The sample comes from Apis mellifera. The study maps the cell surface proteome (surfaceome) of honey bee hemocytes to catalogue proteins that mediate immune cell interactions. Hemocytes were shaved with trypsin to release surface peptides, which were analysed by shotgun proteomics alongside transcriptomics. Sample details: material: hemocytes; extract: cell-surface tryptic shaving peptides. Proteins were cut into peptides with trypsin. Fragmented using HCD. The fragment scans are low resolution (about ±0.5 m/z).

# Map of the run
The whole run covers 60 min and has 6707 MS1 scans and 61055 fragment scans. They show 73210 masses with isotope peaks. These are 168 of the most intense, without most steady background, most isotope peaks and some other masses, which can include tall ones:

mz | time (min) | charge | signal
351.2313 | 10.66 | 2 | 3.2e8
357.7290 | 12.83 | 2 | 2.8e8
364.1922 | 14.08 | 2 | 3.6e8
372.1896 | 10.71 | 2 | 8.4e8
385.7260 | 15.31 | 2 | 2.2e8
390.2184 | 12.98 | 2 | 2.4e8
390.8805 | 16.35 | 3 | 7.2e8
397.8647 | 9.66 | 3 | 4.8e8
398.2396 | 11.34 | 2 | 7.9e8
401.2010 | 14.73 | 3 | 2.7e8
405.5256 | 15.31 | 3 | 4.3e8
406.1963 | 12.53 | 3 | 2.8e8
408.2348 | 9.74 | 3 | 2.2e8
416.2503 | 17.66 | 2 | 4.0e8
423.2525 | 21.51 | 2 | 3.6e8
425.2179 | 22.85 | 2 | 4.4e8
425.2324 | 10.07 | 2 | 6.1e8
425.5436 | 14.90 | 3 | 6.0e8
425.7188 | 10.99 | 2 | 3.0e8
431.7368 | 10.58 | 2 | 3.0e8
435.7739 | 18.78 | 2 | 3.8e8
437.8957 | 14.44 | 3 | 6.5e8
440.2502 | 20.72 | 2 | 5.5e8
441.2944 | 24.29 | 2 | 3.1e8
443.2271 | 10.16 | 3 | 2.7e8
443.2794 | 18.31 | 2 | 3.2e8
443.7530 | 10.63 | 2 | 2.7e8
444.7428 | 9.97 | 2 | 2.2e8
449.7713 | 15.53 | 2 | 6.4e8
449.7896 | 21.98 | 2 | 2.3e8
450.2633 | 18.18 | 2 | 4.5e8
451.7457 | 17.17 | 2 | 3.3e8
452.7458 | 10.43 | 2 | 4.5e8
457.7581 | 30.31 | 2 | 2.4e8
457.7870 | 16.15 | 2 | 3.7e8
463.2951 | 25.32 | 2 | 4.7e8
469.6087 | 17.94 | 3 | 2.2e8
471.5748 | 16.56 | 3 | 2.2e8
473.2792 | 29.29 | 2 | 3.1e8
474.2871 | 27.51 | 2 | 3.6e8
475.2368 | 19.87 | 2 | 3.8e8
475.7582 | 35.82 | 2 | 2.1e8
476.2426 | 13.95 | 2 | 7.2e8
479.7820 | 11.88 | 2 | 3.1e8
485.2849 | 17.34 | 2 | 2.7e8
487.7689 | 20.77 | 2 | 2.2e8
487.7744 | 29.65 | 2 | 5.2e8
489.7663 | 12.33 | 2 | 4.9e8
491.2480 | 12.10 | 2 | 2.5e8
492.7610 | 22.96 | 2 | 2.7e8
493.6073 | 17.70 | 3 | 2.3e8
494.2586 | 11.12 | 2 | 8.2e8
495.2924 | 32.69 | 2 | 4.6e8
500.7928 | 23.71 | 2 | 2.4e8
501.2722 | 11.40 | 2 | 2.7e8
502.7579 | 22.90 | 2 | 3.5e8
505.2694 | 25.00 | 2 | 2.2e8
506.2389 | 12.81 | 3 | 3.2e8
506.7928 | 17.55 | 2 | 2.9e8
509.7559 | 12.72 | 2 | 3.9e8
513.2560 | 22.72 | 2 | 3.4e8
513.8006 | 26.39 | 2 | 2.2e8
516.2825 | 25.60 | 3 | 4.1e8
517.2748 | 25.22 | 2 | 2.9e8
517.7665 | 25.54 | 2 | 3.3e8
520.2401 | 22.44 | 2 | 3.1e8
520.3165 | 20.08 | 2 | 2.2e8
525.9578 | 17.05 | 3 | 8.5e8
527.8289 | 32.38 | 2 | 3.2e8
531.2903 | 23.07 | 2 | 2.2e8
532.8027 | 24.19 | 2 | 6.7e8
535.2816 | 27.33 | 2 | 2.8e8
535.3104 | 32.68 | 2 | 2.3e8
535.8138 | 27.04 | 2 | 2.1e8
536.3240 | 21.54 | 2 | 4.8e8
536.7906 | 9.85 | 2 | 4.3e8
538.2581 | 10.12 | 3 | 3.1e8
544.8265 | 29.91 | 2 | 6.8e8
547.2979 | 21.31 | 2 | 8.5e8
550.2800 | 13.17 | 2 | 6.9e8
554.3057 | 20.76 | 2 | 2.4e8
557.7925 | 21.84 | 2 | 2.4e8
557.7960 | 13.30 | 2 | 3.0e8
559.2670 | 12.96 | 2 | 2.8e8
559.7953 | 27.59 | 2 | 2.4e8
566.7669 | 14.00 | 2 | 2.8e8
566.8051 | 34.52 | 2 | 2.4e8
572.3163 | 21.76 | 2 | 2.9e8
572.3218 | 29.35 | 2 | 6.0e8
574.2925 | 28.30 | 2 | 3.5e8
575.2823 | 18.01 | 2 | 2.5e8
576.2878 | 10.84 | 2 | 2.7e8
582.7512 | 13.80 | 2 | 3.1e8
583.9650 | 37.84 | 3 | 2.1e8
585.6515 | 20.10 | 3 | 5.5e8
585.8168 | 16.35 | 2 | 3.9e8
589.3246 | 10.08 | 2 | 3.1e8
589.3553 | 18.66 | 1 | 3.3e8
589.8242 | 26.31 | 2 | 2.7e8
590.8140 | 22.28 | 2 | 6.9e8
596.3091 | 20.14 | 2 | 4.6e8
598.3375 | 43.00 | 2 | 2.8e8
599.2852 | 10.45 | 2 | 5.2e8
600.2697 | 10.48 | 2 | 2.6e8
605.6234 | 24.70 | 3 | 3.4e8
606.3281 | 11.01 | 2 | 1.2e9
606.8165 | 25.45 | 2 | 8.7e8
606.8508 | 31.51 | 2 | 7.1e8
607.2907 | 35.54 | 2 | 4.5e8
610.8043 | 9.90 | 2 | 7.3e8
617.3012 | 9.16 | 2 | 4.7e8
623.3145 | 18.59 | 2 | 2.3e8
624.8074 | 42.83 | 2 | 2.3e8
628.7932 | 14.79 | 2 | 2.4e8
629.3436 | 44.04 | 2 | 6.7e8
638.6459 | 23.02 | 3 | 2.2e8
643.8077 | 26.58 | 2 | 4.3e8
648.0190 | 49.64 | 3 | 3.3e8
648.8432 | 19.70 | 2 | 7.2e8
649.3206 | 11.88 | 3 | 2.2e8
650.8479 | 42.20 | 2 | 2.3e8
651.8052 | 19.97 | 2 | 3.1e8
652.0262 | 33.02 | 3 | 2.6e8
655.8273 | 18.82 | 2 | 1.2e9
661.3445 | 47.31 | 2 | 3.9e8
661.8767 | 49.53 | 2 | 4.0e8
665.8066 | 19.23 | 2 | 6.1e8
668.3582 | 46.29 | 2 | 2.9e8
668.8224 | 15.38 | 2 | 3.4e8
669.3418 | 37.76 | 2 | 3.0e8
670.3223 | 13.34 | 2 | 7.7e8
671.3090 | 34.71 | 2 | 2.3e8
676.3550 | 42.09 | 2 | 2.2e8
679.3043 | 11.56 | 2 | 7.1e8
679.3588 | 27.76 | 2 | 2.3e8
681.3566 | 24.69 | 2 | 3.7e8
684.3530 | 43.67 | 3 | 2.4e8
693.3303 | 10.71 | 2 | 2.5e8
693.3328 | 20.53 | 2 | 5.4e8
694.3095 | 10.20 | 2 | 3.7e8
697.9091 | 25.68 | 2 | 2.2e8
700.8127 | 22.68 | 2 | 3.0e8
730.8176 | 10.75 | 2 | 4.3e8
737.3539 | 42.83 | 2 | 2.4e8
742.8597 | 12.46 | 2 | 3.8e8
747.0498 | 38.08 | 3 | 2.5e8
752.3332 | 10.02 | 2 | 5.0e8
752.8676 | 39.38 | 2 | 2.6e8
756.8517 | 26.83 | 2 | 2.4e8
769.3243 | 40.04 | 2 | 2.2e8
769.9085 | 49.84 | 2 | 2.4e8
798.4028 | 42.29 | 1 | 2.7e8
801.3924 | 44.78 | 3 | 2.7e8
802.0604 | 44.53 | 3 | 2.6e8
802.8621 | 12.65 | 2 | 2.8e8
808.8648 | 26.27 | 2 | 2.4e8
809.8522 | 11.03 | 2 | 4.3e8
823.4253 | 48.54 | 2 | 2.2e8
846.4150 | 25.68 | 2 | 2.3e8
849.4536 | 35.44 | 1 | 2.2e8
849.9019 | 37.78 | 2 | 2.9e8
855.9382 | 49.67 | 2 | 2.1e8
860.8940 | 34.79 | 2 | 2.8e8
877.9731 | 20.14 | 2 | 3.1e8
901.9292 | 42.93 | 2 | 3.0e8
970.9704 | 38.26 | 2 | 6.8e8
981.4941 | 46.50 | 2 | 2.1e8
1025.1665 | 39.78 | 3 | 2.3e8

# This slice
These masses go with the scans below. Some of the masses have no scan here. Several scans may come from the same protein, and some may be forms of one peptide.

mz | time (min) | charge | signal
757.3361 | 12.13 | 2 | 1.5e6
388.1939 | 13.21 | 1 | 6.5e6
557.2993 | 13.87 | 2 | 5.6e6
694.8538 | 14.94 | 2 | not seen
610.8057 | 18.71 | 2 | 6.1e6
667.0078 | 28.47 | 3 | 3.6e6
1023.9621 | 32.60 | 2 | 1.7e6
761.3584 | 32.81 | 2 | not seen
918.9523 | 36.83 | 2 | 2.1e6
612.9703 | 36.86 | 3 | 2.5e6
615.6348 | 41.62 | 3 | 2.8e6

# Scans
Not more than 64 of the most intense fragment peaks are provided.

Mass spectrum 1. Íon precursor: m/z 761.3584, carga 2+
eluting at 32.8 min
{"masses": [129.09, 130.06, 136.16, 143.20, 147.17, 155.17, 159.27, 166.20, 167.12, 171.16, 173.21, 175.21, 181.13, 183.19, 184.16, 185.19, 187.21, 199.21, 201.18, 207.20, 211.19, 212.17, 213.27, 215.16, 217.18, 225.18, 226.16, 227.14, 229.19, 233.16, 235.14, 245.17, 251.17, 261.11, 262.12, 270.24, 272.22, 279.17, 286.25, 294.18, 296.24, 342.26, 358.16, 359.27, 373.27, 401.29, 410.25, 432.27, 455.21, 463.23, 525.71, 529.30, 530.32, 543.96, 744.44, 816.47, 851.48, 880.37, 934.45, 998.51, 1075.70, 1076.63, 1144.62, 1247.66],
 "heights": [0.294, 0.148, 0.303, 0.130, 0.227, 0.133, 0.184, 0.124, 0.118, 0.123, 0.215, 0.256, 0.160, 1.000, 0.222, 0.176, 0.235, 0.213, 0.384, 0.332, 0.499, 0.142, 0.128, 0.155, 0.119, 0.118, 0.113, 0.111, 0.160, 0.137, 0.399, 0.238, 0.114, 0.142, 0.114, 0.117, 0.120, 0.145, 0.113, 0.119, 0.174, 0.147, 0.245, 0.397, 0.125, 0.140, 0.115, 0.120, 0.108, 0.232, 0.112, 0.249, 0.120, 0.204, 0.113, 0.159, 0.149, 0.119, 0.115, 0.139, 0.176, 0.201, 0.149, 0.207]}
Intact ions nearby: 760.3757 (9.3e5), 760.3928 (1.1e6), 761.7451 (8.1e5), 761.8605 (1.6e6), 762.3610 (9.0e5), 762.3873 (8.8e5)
Ranked matches: unassigned

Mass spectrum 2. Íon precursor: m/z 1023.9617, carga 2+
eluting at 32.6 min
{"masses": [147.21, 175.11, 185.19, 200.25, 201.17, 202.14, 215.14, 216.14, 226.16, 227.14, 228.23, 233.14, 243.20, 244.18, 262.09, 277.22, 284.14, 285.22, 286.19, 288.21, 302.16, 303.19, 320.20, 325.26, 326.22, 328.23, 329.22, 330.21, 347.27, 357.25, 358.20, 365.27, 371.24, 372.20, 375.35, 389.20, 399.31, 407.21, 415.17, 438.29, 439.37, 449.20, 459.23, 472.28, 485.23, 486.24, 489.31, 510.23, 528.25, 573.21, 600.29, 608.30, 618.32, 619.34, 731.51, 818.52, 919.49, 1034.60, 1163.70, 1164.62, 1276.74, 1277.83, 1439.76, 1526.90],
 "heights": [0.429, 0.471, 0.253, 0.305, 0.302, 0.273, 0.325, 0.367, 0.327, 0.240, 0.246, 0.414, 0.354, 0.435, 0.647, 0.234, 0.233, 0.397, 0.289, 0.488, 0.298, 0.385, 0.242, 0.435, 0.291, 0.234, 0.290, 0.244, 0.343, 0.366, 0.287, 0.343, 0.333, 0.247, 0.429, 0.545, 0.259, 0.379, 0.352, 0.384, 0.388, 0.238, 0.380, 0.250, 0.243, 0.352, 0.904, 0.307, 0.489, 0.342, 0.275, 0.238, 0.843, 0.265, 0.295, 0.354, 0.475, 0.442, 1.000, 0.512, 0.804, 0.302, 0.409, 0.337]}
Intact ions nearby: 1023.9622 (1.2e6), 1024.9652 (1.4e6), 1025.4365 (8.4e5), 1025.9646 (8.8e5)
Ranked matches:
1. SSMTNSYIEDTSIENIDK	high
Protein: Nuclear pore complex protein Nup98-Nup96 (408335, A0A7M7MQ30)
Assigned peaks:
  147.21 y1
  175.11 b2
  262.09 y2
  288.21 b3-H2O
  375.35 y3
  389.20 b4-H2O
  407.21 b4
  472.28 y4-NH3
  489.31 y4
  600.29 y5-H2O
  608.30 b6
  618.32 y5
  619.34 y5 M+1
  731.51 y6
  818.52 y7
  919.49 y8
  1034.60 y9
  1163.70 y10
  1164.62 y10 M+1
  1276.74 y11
  1277.83 y11 M+1
  1439.76 y12
  1526.90 y13

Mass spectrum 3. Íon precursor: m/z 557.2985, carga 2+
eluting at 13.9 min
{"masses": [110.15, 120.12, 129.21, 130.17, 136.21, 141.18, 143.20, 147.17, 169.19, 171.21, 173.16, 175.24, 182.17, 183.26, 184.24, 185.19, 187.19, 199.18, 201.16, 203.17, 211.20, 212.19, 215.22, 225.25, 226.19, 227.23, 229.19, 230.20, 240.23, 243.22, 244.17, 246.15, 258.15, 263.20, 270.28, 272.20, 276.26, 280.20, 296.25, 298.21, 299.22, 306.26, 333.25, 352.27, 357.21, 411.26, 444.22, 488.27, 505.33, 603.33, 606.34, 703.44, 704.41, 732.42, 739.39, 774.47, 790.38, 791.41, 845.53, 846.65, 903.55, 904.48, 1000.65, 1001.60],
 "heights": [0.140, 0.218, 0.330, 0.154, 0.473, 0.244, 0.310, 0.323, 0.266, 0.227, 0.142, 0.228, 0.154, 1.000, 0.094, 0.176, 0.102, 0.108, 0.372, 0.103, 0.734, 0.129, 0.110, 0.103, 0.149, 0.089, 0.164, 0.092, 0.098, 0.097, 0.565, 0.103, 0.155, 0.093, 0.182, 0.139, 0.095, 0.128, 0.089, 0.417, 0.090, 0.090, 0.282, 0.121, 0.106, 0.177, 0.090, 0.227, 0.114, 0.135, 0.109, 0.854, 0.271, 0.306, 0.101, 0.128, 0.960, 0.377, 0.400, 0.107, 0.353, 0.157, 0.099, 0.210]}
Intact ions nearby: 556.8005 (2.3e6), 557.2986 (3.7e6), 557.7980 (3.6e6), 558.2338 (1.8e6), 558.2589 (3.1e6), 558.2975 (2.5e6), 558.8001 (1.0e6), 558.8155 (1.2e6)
Ranked matches:
1. LPISPTGDSAR	high
Protein: Nuclear pore complex protein Nup98-Nup96 (408335, A0A7M7MQ30)
Assigned peaks:
  175.24 y1
  183.26 a2
  211.20 b2
  229.19 y2-NH3
  246.15 y2
  296.25 a3
  306.26 b3-H2O
  333.25 y3
  352.27 y7^2
  411.26 b4
  488.27 y5-NH3
  505.33 y5
  606.34 y6
  703.44 y7
  704.41 y7 M+1
  790.38 y8
  791.41 y8 M+1
  903.55 y9
  904.48 y9 M+1
  1000.65 y10

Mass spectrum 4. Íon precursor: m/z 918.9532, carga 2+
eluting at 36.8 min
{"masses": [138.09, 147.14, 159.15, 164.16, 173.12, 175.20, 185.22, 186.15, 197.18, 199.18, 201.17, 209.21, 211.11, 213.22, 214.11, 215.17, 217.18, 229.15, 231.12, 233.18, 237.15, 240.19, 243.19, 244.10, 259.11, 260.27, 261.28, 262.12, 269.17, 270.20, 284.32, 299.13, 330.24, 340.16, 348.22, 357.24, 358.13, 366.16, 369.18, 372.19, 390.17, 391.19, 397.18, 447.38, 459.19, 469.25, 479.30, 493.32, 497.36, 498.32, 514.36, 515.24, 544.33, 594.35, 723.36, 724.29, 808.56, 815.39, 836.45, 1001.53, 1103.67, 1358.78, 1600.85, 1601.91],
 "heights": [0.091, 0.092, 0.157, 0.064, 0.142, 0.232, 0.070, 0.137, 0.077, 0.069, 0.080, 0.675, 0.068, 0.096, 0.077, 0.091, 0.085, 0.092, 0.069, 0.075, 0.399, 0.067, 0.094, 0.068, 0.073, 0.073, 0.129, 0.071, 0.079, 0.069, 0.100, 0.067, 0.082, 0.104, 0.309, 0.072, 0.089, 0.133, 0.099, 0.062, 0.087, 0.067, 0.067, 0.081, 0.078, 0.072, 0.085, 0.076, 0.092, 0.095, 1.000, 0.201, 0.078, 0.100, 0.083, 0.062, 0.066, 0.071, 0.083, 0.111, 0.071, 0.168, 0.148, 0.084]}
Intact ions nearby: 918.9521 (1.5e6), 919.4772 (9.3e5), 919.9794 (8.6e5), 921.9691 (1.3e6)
Ranked matches:
1. HVEIDEIADSVDPIER	high
Protein: Nuclear pore complex protein Nup98-Nup96 (408335, A0A7M7MQ30)
Assigned peaks:
  175.20 y1
  209.21 a2
  237.15 b2
  348.22 b3-H2O
  366.16 b3
  479.30 b4
  497.36 y4-NH3
  514.36 y4
  515.24 y4 M+1
  594.35 b5
  723.36 b6
  808.56 a7
  815.39 y7
  836.45 b7
  1001.53 y9
  1358.78 y12
  1600.85 y14
  1601.91 y14 M+1

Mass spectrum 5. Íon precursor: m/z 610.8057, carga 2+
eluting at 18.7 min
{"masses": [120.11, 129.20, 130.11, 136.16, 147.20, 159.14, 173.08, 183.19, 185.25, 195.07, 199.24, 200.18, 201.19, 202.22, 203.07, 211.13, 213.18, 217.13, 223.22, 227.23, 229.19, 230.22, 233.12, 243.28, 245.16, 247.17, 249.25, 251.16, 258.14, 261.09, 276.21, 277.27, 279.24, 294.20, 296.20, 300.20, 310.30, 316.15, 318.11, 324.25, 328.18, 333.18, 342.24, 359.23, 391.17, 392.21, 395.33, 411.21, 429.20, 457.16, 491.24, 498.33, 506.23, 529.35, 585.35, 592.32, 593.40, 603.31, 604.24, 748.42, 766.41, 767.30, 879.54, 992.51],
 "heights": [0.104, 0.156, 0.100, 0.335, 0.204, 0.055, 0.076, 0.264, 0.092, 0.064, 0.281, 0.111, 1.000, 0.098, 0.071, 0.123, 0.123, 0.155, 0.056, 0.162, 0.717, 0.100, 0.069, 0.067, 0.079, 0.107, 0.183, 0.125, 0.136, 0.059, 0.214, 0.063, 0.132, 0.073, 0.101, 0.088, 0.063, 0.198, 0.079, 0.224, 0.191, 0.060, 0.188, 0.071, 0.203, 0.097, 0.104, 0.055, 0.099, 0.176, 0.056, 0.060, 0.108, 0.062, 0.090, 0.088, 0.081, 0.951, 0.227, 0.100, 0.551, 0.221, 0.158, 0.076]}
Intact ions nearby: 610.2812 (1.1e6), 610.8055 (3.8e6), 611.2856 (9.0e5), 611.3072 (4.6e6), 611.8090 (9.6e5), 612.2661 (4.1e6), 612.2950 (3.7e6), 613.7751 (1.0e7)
Ranked matches:
1. EVIIYPDDEK	high
Protein: Nuclear pore complex protein Nup98-Nup96 (408335, A0A7M7MQ30)
Assigned peaks:
  129.20 y1-H2O
  136.16 imm(Y)
  147.20 y1
  201.19 a2
  211.13 b2-H2O
  229.19 b2
  276.21 y2
  324.25 b3-H2O
  342.24 b3
  391.17 y3
  506.23 y4
  585.35 y5-H2O
  603.31 y5
  604.24 y5 M+1
  748.42 y6-H2O
  766.41 y6
  767.30 y6 M+1
  879.54 y7
  992.51 y8

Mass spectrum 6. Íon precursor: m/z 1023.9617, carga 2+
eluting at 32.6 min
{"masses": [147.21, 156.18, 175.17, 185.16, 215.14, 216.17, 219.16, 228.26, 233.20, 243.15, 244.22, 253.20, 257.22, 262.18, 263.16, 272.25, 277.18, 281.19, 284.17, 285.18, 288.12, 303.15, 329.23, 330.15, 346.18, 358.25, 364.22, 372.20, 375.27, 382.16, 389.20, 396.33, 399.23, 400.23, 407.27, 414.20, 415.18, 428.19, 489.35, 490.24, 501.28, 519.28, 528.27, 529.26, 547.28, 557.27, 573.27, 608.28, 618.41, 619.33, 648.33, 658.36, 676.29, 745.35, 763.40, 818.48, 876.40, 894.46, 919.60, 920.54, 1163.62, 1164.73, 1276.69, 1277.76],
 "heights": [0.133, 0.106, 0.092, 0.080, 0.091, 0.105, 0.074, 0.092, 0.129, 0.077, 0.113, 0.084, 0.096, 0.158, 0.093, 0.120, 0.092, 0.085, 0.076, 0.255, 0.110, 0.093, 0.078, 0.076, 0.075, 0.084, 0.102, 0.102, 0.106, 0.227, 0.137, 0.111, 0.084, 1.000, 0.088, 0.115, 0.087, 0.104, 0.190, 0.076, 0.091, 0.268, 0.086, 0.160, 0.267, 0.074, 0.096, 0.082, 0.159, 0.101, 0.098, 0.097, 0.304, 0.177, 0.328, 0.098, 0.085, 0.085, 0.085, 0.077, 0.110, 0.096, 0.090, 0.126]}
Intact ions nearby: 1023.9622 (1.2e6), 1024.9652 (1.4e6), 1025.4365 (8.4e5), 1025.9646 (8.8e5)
Same precursor as scan 2 and at about the same time. Recurring here: that scan's y2, y3, y4, y5, y7, y8, y10 and y11.
Ranked matches:
1. SSMTNSYIEDTSIENIDK	high
Protein: Nuclear pore complex protein Nup98-Nup96 (408335, A0A7M7MQ30)
Assigned peaks:
  147.21 y1
  175.17 b2
  244.22 y2-H2O
  262.18 y2
  288.12 b3-H2O
  358.25 y3-NH3
  375.27 y3
  389.20 b4-H2O
  407.27 b4
  489.35 y4
  490.24 y4 M+1
  608.28 b6
  618.41 y5
  763.40 y13^2
  818.48 y7
  919.60 y8
  1163.62 y10
  1164.73 y10 M+1
  1276.69 y11

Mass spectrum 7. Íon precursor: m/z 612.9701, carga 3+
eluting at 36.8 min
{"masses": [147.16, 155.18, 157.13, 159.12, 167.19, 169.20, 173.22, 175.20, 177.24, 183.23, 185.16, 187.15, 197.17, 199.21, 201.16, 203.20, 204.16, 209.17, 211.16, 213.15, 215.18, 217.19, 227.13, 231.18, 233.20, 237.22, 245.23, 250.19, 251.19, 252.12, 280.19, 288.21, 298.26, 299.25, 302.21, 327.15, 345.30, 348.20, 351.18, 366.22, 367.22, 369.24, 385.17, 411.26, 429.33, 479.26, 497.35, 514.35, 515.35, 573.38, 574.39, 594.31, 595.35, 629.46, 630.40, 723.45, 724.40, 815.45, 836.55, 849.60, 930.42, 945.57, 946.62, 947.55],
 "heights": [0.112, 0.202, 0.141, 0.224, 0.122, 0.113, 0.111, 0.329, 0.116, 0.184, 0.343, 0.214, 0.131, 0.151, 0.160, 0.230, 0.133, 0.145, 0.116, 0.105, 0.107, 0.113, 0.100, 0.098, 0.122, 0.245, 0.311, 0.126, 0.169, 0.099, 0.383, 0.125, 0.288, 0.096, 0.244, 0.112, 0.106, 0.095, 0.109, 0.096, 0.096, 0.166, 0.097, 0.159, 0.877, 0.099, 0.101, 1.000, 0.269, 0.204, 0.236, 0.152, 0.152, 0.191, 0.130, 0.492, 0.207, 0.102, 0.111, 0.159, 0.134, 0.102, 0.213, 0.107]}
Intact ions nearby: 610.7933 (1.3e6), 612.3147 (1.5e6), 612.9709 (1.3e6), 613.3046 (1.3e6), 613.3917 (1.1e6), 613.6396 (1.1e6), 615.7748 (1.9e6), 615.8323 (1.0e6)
The same neutral mass as scan 4, in a different charge state and at about the same time. Recurring here: scan 4's b3, b4, b5, b6, b7, y1, y4 and y7.
Ranked matches:
1. HVEIDEIADSVDPIER	high
Protein: Nuclear pore complex protein Nup98-Nup96 (408335, A0A7M7MQ30)
Assigned peaks:
  157.13 y1-H2O
  175.20 y1
  209.17 a2 or y3^2
  237.22 b2
  348.20 b3-H2O
  366.22 b3
  479.26 b4
  497.35 y4-NH3
  514.35 y4
  515.35 y4 M+1
  594.31 b5
  629.46 y5
  723.45 b6
  724.40 b6 M+1
  815.45 y7
  836.55 b7

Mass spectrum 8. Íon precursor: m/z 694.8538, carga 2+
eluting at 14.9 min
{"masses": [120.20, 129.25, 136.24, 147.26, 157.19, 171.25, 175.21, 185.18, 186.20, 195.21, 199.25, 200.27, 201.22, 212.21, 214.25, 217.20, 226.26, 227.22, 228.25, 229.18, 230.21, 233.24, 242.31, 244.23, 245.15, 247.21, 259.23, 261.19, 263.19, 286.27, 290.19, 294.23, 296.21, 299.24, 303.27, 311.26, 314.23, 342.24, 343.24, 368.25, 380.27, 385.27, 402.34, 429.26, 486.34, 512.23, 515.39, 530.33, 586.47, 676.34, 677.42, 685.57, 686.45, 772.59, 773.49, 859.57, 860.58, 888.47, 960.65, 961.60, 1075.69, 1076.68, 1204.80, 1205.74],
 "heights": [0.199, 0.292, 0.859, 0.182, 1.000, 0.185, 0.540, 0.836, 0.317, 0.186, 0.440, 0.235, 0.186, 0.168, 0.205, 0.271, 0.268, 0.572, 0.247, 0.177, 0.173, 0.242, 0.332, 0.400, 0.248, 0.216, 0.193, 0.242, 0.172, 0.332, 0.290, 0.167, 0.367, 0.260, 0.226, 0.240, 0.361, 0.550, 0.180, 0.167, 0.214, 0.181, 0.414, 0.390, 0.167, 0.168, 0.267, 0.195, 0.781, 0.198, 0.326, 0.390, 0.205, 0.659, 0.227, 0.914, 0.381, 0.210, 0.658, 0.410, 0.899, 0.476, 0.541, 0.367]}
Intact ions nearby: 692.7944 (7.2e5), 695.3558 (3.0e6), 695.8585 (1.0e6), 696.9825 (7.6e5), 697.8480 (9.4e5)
Ranked matches:
1. SPEDTSSVAIVQR	high
Protein: Nuclear pore complex protein Nup98-Nup96 (408335, A0A7M7MQ30)
Assigned peaks:
  157.19 a2
  175.21 y1
  185.18 b2
  286.27 a3
  296.21 b3-H2O
  303.27 y2
  314.23 b3
  385.27 y3-NH3
  402.34 y3
  429.26 b4
  512.23 b5-H2O
  515.39 y4
  530.33 b5
  586.47 y5
  676.34 a7
  685.57 y6
  686.45 y6 M+1
  772.59 y7
  773.49 y7 M+1
  859.57 y8
  860.58 y8 M+1
  960.65 y9
  961.60 y9 M+1
  1075.69 y10
  1076.68 y10 M+1
  1204.80 y11
  1205.74 y11 M+1

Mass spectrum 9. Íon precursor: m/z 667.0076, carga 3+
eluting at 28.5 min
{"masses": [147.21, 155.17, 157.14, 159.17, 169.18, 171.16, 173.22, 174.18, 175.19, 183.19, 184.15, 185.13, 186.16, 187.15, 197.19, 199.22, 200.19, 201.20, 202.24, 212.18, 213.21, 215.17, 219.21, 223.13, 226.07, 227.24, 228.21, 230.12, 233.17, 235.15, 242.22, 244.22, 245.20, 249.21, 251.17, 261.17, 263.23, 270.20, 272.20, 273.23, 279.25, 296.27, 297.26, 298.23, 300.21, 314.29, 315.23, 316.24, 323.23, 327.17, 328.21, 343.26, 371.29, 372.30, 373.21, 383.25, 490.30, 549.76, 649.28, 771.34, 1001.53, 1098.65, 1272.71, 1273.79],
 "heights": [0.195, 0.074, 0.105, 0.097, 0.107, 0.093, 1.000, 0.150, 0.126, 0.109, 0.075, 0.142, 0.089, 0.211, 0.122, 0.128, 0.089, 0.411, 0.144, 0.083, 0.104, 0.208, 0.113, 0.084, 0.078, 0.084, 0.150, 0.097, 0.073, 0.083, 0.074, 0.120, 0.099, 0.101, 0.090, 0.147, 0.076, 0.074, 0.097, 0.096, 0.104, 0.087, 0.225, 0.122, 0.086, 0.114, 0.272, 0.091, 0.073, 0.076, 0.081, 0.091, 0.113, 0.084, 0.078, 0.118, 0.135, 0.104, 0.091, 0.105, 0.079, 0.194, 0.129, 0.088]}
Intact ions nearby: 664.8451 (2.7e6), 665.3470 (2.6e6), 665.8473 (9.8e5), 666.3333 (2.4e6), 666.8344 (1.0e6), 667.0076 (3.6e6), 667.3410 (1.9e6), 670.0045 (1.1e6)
Ranked matches:
1. SILNSIVSSPTENSHNATK	fairly high
Protein: Nuclear pore complex protein Nup98-Nup96 (408335, A0A7M7MQ30)
Assigned peaks:
  147.21 y1
  173.22 a2
  183.19 b2-H2O
  201.20 b2
  296.27 b3-H2O
  314.29 b3
  549.76 y10^2
  771.34 y7
  1001.53 y9
  1098.65 y10
  1272.71 y12
  1273.79 y12 M+1

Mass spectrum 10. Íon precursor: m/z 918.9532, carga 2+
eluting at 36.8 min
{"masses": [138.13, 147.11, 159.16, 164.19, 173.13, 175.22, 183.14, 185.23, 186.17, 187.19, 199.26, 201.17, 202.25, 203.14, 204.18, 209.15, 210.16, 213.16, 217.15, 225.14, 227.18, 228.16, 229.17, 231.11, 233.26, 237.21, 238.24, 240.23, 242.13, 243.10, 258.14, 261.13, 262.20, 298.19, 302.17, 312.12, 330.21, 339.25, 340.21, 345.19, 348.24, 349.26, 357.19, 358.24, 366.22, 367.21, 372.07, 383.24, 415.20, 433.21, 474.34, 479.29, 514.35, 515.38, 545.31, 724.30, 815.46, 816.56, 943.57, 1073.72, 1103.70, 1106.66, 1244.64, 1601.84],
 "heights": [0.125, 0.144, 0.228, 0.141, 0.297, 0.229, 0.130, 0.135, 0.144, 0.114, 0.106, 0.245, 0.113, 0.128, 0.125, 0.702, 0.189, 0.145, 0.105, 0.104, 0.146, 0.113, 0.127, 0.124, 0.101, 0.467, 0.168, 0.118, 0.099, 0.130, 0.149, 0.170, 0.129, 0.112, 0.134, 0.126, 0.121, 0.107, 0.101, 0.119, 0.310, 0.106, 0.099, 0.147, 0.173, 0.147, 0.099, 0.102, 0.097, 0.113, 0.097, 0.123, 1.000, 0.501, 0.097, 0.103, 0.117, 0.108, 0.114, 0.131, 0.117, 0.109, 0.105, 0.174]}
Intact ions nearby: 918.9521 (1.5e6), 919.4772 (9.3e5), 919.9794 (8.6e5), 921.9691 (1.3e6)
Same precursor as scan 4 and at about the same time. Recurring here: that scan's b2, b3, b4, y1, y4 and y7.
Ranked matches:
1. HVEIDEIADSVDPIER	fairly high
Protein: Nuclear pore complex protein Nup98-Nup96 (408335, A0A7M7MQ30)
Assigned peaks:
  175.22 y1
  209.15 a2
  237.21 b2
  348.24 b3-H2O
  366.22 b3
  479.29 b4
  514.35 y4
  815.46 y7

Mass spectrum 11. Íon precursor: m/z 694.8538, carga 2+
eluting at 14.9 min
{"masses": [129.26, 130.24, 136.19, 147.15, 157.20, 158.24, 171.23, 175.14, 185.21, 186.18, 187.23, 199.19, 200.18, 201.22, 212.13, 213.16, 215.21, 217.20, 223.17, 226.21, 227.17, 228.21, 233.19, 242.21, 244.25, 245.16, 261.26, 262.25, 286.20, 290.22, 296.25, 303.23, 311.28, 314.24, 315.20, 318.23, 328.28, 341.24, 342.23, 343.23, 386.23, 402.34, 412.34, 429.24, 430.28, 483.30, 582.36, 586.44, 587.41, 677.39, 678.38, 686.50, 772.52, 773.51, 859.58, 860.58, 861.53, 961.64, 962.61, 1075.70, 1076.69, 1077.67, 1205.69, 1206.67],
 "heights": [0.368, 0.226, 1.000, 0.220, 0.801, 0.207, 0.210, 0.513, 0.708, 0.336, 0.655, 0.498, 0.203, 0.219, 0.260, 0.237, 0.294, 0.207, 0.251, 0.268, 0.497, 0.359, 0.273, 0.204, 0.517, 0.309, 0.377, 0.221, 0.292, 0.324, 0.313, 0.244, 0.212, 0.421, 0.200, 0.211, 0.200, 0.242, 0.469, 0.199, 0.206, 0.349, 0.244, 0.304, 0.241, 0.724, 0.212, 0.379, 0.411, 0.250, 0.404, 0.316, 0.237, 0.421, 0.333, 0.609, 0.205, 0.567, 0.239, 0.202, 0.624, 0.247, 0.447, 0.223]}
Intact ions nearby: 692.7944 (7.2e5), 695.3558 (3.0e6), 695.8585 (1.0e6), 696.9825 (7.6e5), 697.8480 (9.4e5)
The same precursor as scan 8 and at about the same time. Shared peaks include scan 8's b4, y1, y2, y3, y5, y7, y8 and y10.
Ranked matches:
1. SPEDTSSVAIVQR	high
Protein: Nuclear pore complex protein Nup98-Nup96 (408335, A0A7M7MQ30)
Assigned peaks:
  157.20 a2
  175.14 y1
  185.21 b2
  286.20 a3 or y2-NH3
  296.25 b3-H2O
  303.23 y2
  314.24 b3
  402.34 y3
  429.24 b4
  586.44 y5
  772.52 y7
  859.58 y8
  1075.70 y10

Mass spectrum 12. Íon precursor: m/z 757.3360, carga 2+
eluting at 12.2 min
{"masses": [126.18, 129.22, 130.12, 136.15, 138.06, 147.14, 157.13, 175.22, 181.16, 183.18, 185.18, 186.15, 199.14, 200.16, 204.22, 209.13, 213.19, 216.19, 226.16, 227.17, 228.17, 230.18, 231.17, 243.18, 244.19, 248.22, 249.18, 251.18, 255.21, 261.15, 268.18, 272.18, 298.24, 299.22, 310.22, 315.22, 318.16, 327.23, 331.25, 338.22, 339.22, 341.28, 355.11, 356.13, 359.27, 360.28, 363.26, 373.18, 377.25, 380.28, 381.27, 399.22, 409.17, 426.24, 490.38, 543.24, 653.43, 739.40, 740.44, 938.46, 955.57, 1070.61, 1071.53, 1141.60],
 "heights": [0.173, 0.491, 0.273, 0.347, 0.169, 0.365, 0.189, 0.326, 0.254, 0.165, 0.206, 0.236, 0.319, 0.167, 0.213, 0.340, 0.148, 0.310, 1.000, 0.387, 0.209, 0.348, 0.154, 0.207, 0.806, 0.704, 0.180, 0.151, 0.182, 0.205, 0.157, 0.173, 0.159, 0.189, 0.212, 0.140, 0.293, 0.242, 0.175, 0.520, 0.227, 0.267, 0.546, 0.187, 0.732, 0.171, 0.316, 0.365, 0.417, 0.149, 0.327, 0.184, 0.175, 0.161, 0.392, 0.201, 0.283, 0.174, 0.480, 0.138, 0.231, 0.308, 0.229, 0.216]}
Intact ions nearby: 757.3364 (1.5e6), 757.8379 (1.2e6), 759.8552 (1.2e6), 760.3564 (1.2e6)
Ranked matches:
1. ENEADNTSYLETK	high
Protein: mRNA cap guanine-N(7) methyltransferase (LOC412277, A0A7M7LNW1)
Assigned peaks:
  129.22 y1-H2O
  136.15 imm(Y)
  147.14 y1
  216.19 a2
  226.16 b2-H2O
  244.19 b2
  248.22 y2
  355.11 b3-H2O
  359.27 y3-H2O
  360.28 y3-H2O M+1
  373.18 b3
  377.25 y3
  426.24 b4-H2O
  490.38 y4
  653.43 y5
  740.44 y6
  938.46 y8-NH3
  955.57 y8
  1070.61 y9
  1071.53 y9 M+1
  1141.60 y10

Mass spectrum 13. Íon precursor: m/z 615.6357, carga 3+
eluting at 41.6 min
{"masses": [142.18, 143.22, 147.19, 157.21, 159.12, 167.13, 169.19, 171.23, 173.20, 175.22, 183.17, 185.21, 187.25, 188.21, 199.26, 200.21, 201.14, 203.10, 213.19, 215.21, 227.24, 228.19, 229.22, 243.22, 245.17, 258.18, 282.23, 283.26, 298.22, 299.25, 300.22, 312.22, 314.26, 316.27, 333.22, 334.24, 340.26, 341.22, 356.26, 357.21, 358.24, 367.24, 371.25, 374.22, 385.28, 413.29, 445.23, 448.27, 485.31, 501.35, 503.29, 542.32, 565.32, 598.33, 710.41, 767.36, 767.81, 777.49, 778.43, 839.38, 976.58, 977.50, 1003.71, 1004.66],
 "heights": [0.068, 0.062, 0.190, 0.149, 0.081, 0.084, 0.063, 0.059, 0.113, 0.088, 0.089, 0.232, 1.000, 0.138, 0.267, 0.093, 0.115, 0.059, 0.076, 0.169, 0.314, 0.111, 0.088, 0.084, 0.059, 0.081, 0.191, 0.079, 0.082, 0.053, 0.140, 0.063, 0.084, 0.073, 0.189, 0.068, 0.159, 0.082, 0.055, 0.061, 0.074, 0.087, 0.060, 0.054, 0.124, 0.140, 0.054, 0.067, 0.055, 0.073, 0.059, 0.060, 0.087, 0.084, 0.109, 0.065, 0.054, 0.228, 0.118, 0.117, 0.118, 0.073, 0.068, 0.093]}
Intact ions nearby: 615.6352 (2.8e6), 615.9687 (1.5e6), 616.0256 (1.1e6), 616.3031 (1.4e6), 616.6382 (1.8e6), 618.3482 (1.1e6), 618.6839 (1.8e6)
Ranked matches:
1. TIPSLDELHEYVDGEK	high
Protein: Nuclear pore complex protein Nup98-Nup96 (408335, A0A7M7MQ30)
Assigned peaks:
  147.19 y1
  167.13 y3^2
  187.25 a2
  215.21 b2
  258.18 y2-H2O
  312.22 b3
  316.27 y3-NH3
  333.22 y3
  371.25 a4
  448.27 y4
  710.41 y6
  767.36 y13^2
  839.38 y7
  976.58 y8
  977.50 y8 M+1

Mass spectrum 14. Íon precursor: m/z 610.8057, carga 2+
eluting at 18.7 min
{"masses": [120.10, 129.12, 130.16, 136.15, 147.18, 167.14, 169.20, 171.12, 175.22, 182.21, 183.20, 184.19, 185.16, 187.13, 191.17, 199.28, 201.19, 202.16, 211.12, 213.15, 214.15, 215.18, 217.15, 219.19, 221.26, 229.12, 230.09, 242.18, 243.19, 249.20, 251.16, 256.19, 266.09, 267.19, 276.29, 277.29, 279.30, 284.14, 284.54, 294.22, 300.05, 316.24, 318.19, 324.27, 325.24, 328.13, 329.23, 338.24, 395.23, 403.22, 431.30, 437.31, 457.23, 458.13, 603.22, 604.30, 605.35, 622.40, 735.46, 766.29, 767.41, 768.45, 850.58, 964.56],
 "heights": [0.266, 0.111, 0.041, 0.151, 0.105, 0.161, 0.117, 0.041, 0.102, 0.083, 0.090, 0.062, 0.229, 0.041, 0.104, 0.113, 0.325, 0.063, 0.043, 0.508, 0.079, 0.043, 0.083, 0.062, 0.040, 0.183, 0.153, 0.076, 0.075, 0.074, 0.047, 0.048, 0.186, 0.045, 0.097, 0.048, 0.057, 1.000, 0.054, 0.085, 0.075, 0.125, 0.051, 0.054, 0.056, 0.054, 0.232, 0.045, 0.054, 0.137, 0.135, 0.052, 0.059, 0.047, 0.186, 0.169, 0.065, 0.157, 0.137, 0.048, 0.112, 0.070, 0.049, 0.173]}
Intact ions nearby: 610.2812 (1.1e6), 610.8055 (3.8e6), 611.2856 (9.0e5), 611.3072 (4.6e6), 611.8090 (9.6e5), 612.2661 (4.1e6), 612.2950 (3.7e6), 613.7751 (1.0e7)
The same precursor as scan 5 and at about the same time. The peaks in common include that scan's b2, y1, y2, y5 and y6.
Ranked matches:
1. EVIIYPDDEK	fairly high
Protein: Nuclear pore complex protein Nup98-Nup96 (408335, A0A7M7MQ30)
Assigned peaks:
  129.12 y1-H2O
  136.15 imm(Y)
  147.18 y1
  201.19 a2
  211.12 b2-H2O
  229.12 b2
  276.29 y2
  324.27 b3-H2O
  437.31 b4-H2O
  603.22 y5
  766.29 y6

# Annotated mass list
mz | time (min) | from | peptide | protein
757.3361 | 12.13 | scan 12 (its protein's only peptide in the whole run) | ENEADNTSYLETK | mRNA cap guanine-N(7) methyltransferase (A0A7M7LNW1) (rests on one peptide)
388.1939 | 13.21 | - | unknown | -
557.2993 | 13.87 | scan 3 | LPISPTGDSAR | Nuclear pore complex protein Nup98-Nup96 (A0A7M7MQ30)
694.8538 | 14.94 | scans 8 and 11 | SPEDTSSVAIVQR | Nuclear pore complex protein Nup98-Nup96 (A0A7M7MQ30)
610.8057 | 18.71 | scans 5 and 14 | EVIIYPDDEK | Nuclear pore complex protein Nup98-Nup96 (A0A7M7MQ30)
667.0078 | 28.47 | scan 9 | SILNSIVSSPTENSHNATK | Nuclear pore complex protein Nup98-Nup96 (A0A7M7MQ30)
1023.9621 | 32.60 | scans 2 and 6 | SSMTNSYIEDTSIENIDK | Nuclear pore complex protein Nup98-Nup96 (A0A7M7MQ30)
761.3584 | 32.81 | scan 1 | unknown | -
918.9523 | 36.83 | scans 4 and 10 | HVEIDEIADSVDPIER | Nuclear pore complex protein Nup98-Nup96 (A0A7M7MQ30)
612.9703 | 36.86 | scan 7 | HVEIDEIADSVDPIER | Nuclear pore complex protein Nup98-Nup96 (A0A7M7MQ30)
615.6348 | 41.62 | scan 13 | TIPSLDELHEYVDGEK | Nuclear pore complex protein Nup98-Nup96 (A0A7M7MQ30)

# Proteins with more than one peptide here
- Scans 2, 3, 4, 5, 6, 7, 8, 9, 10, 11, 13 and 14: 7 peptides of Nuclear pore complex protein Nup98-Nup96 (408335, A0A7M7MQ30). These scans cover residues 634-652, 664-681, 821-836, 875-884, 1011-1021, 1215-1227 and 1618-1633 of its 1838 residues.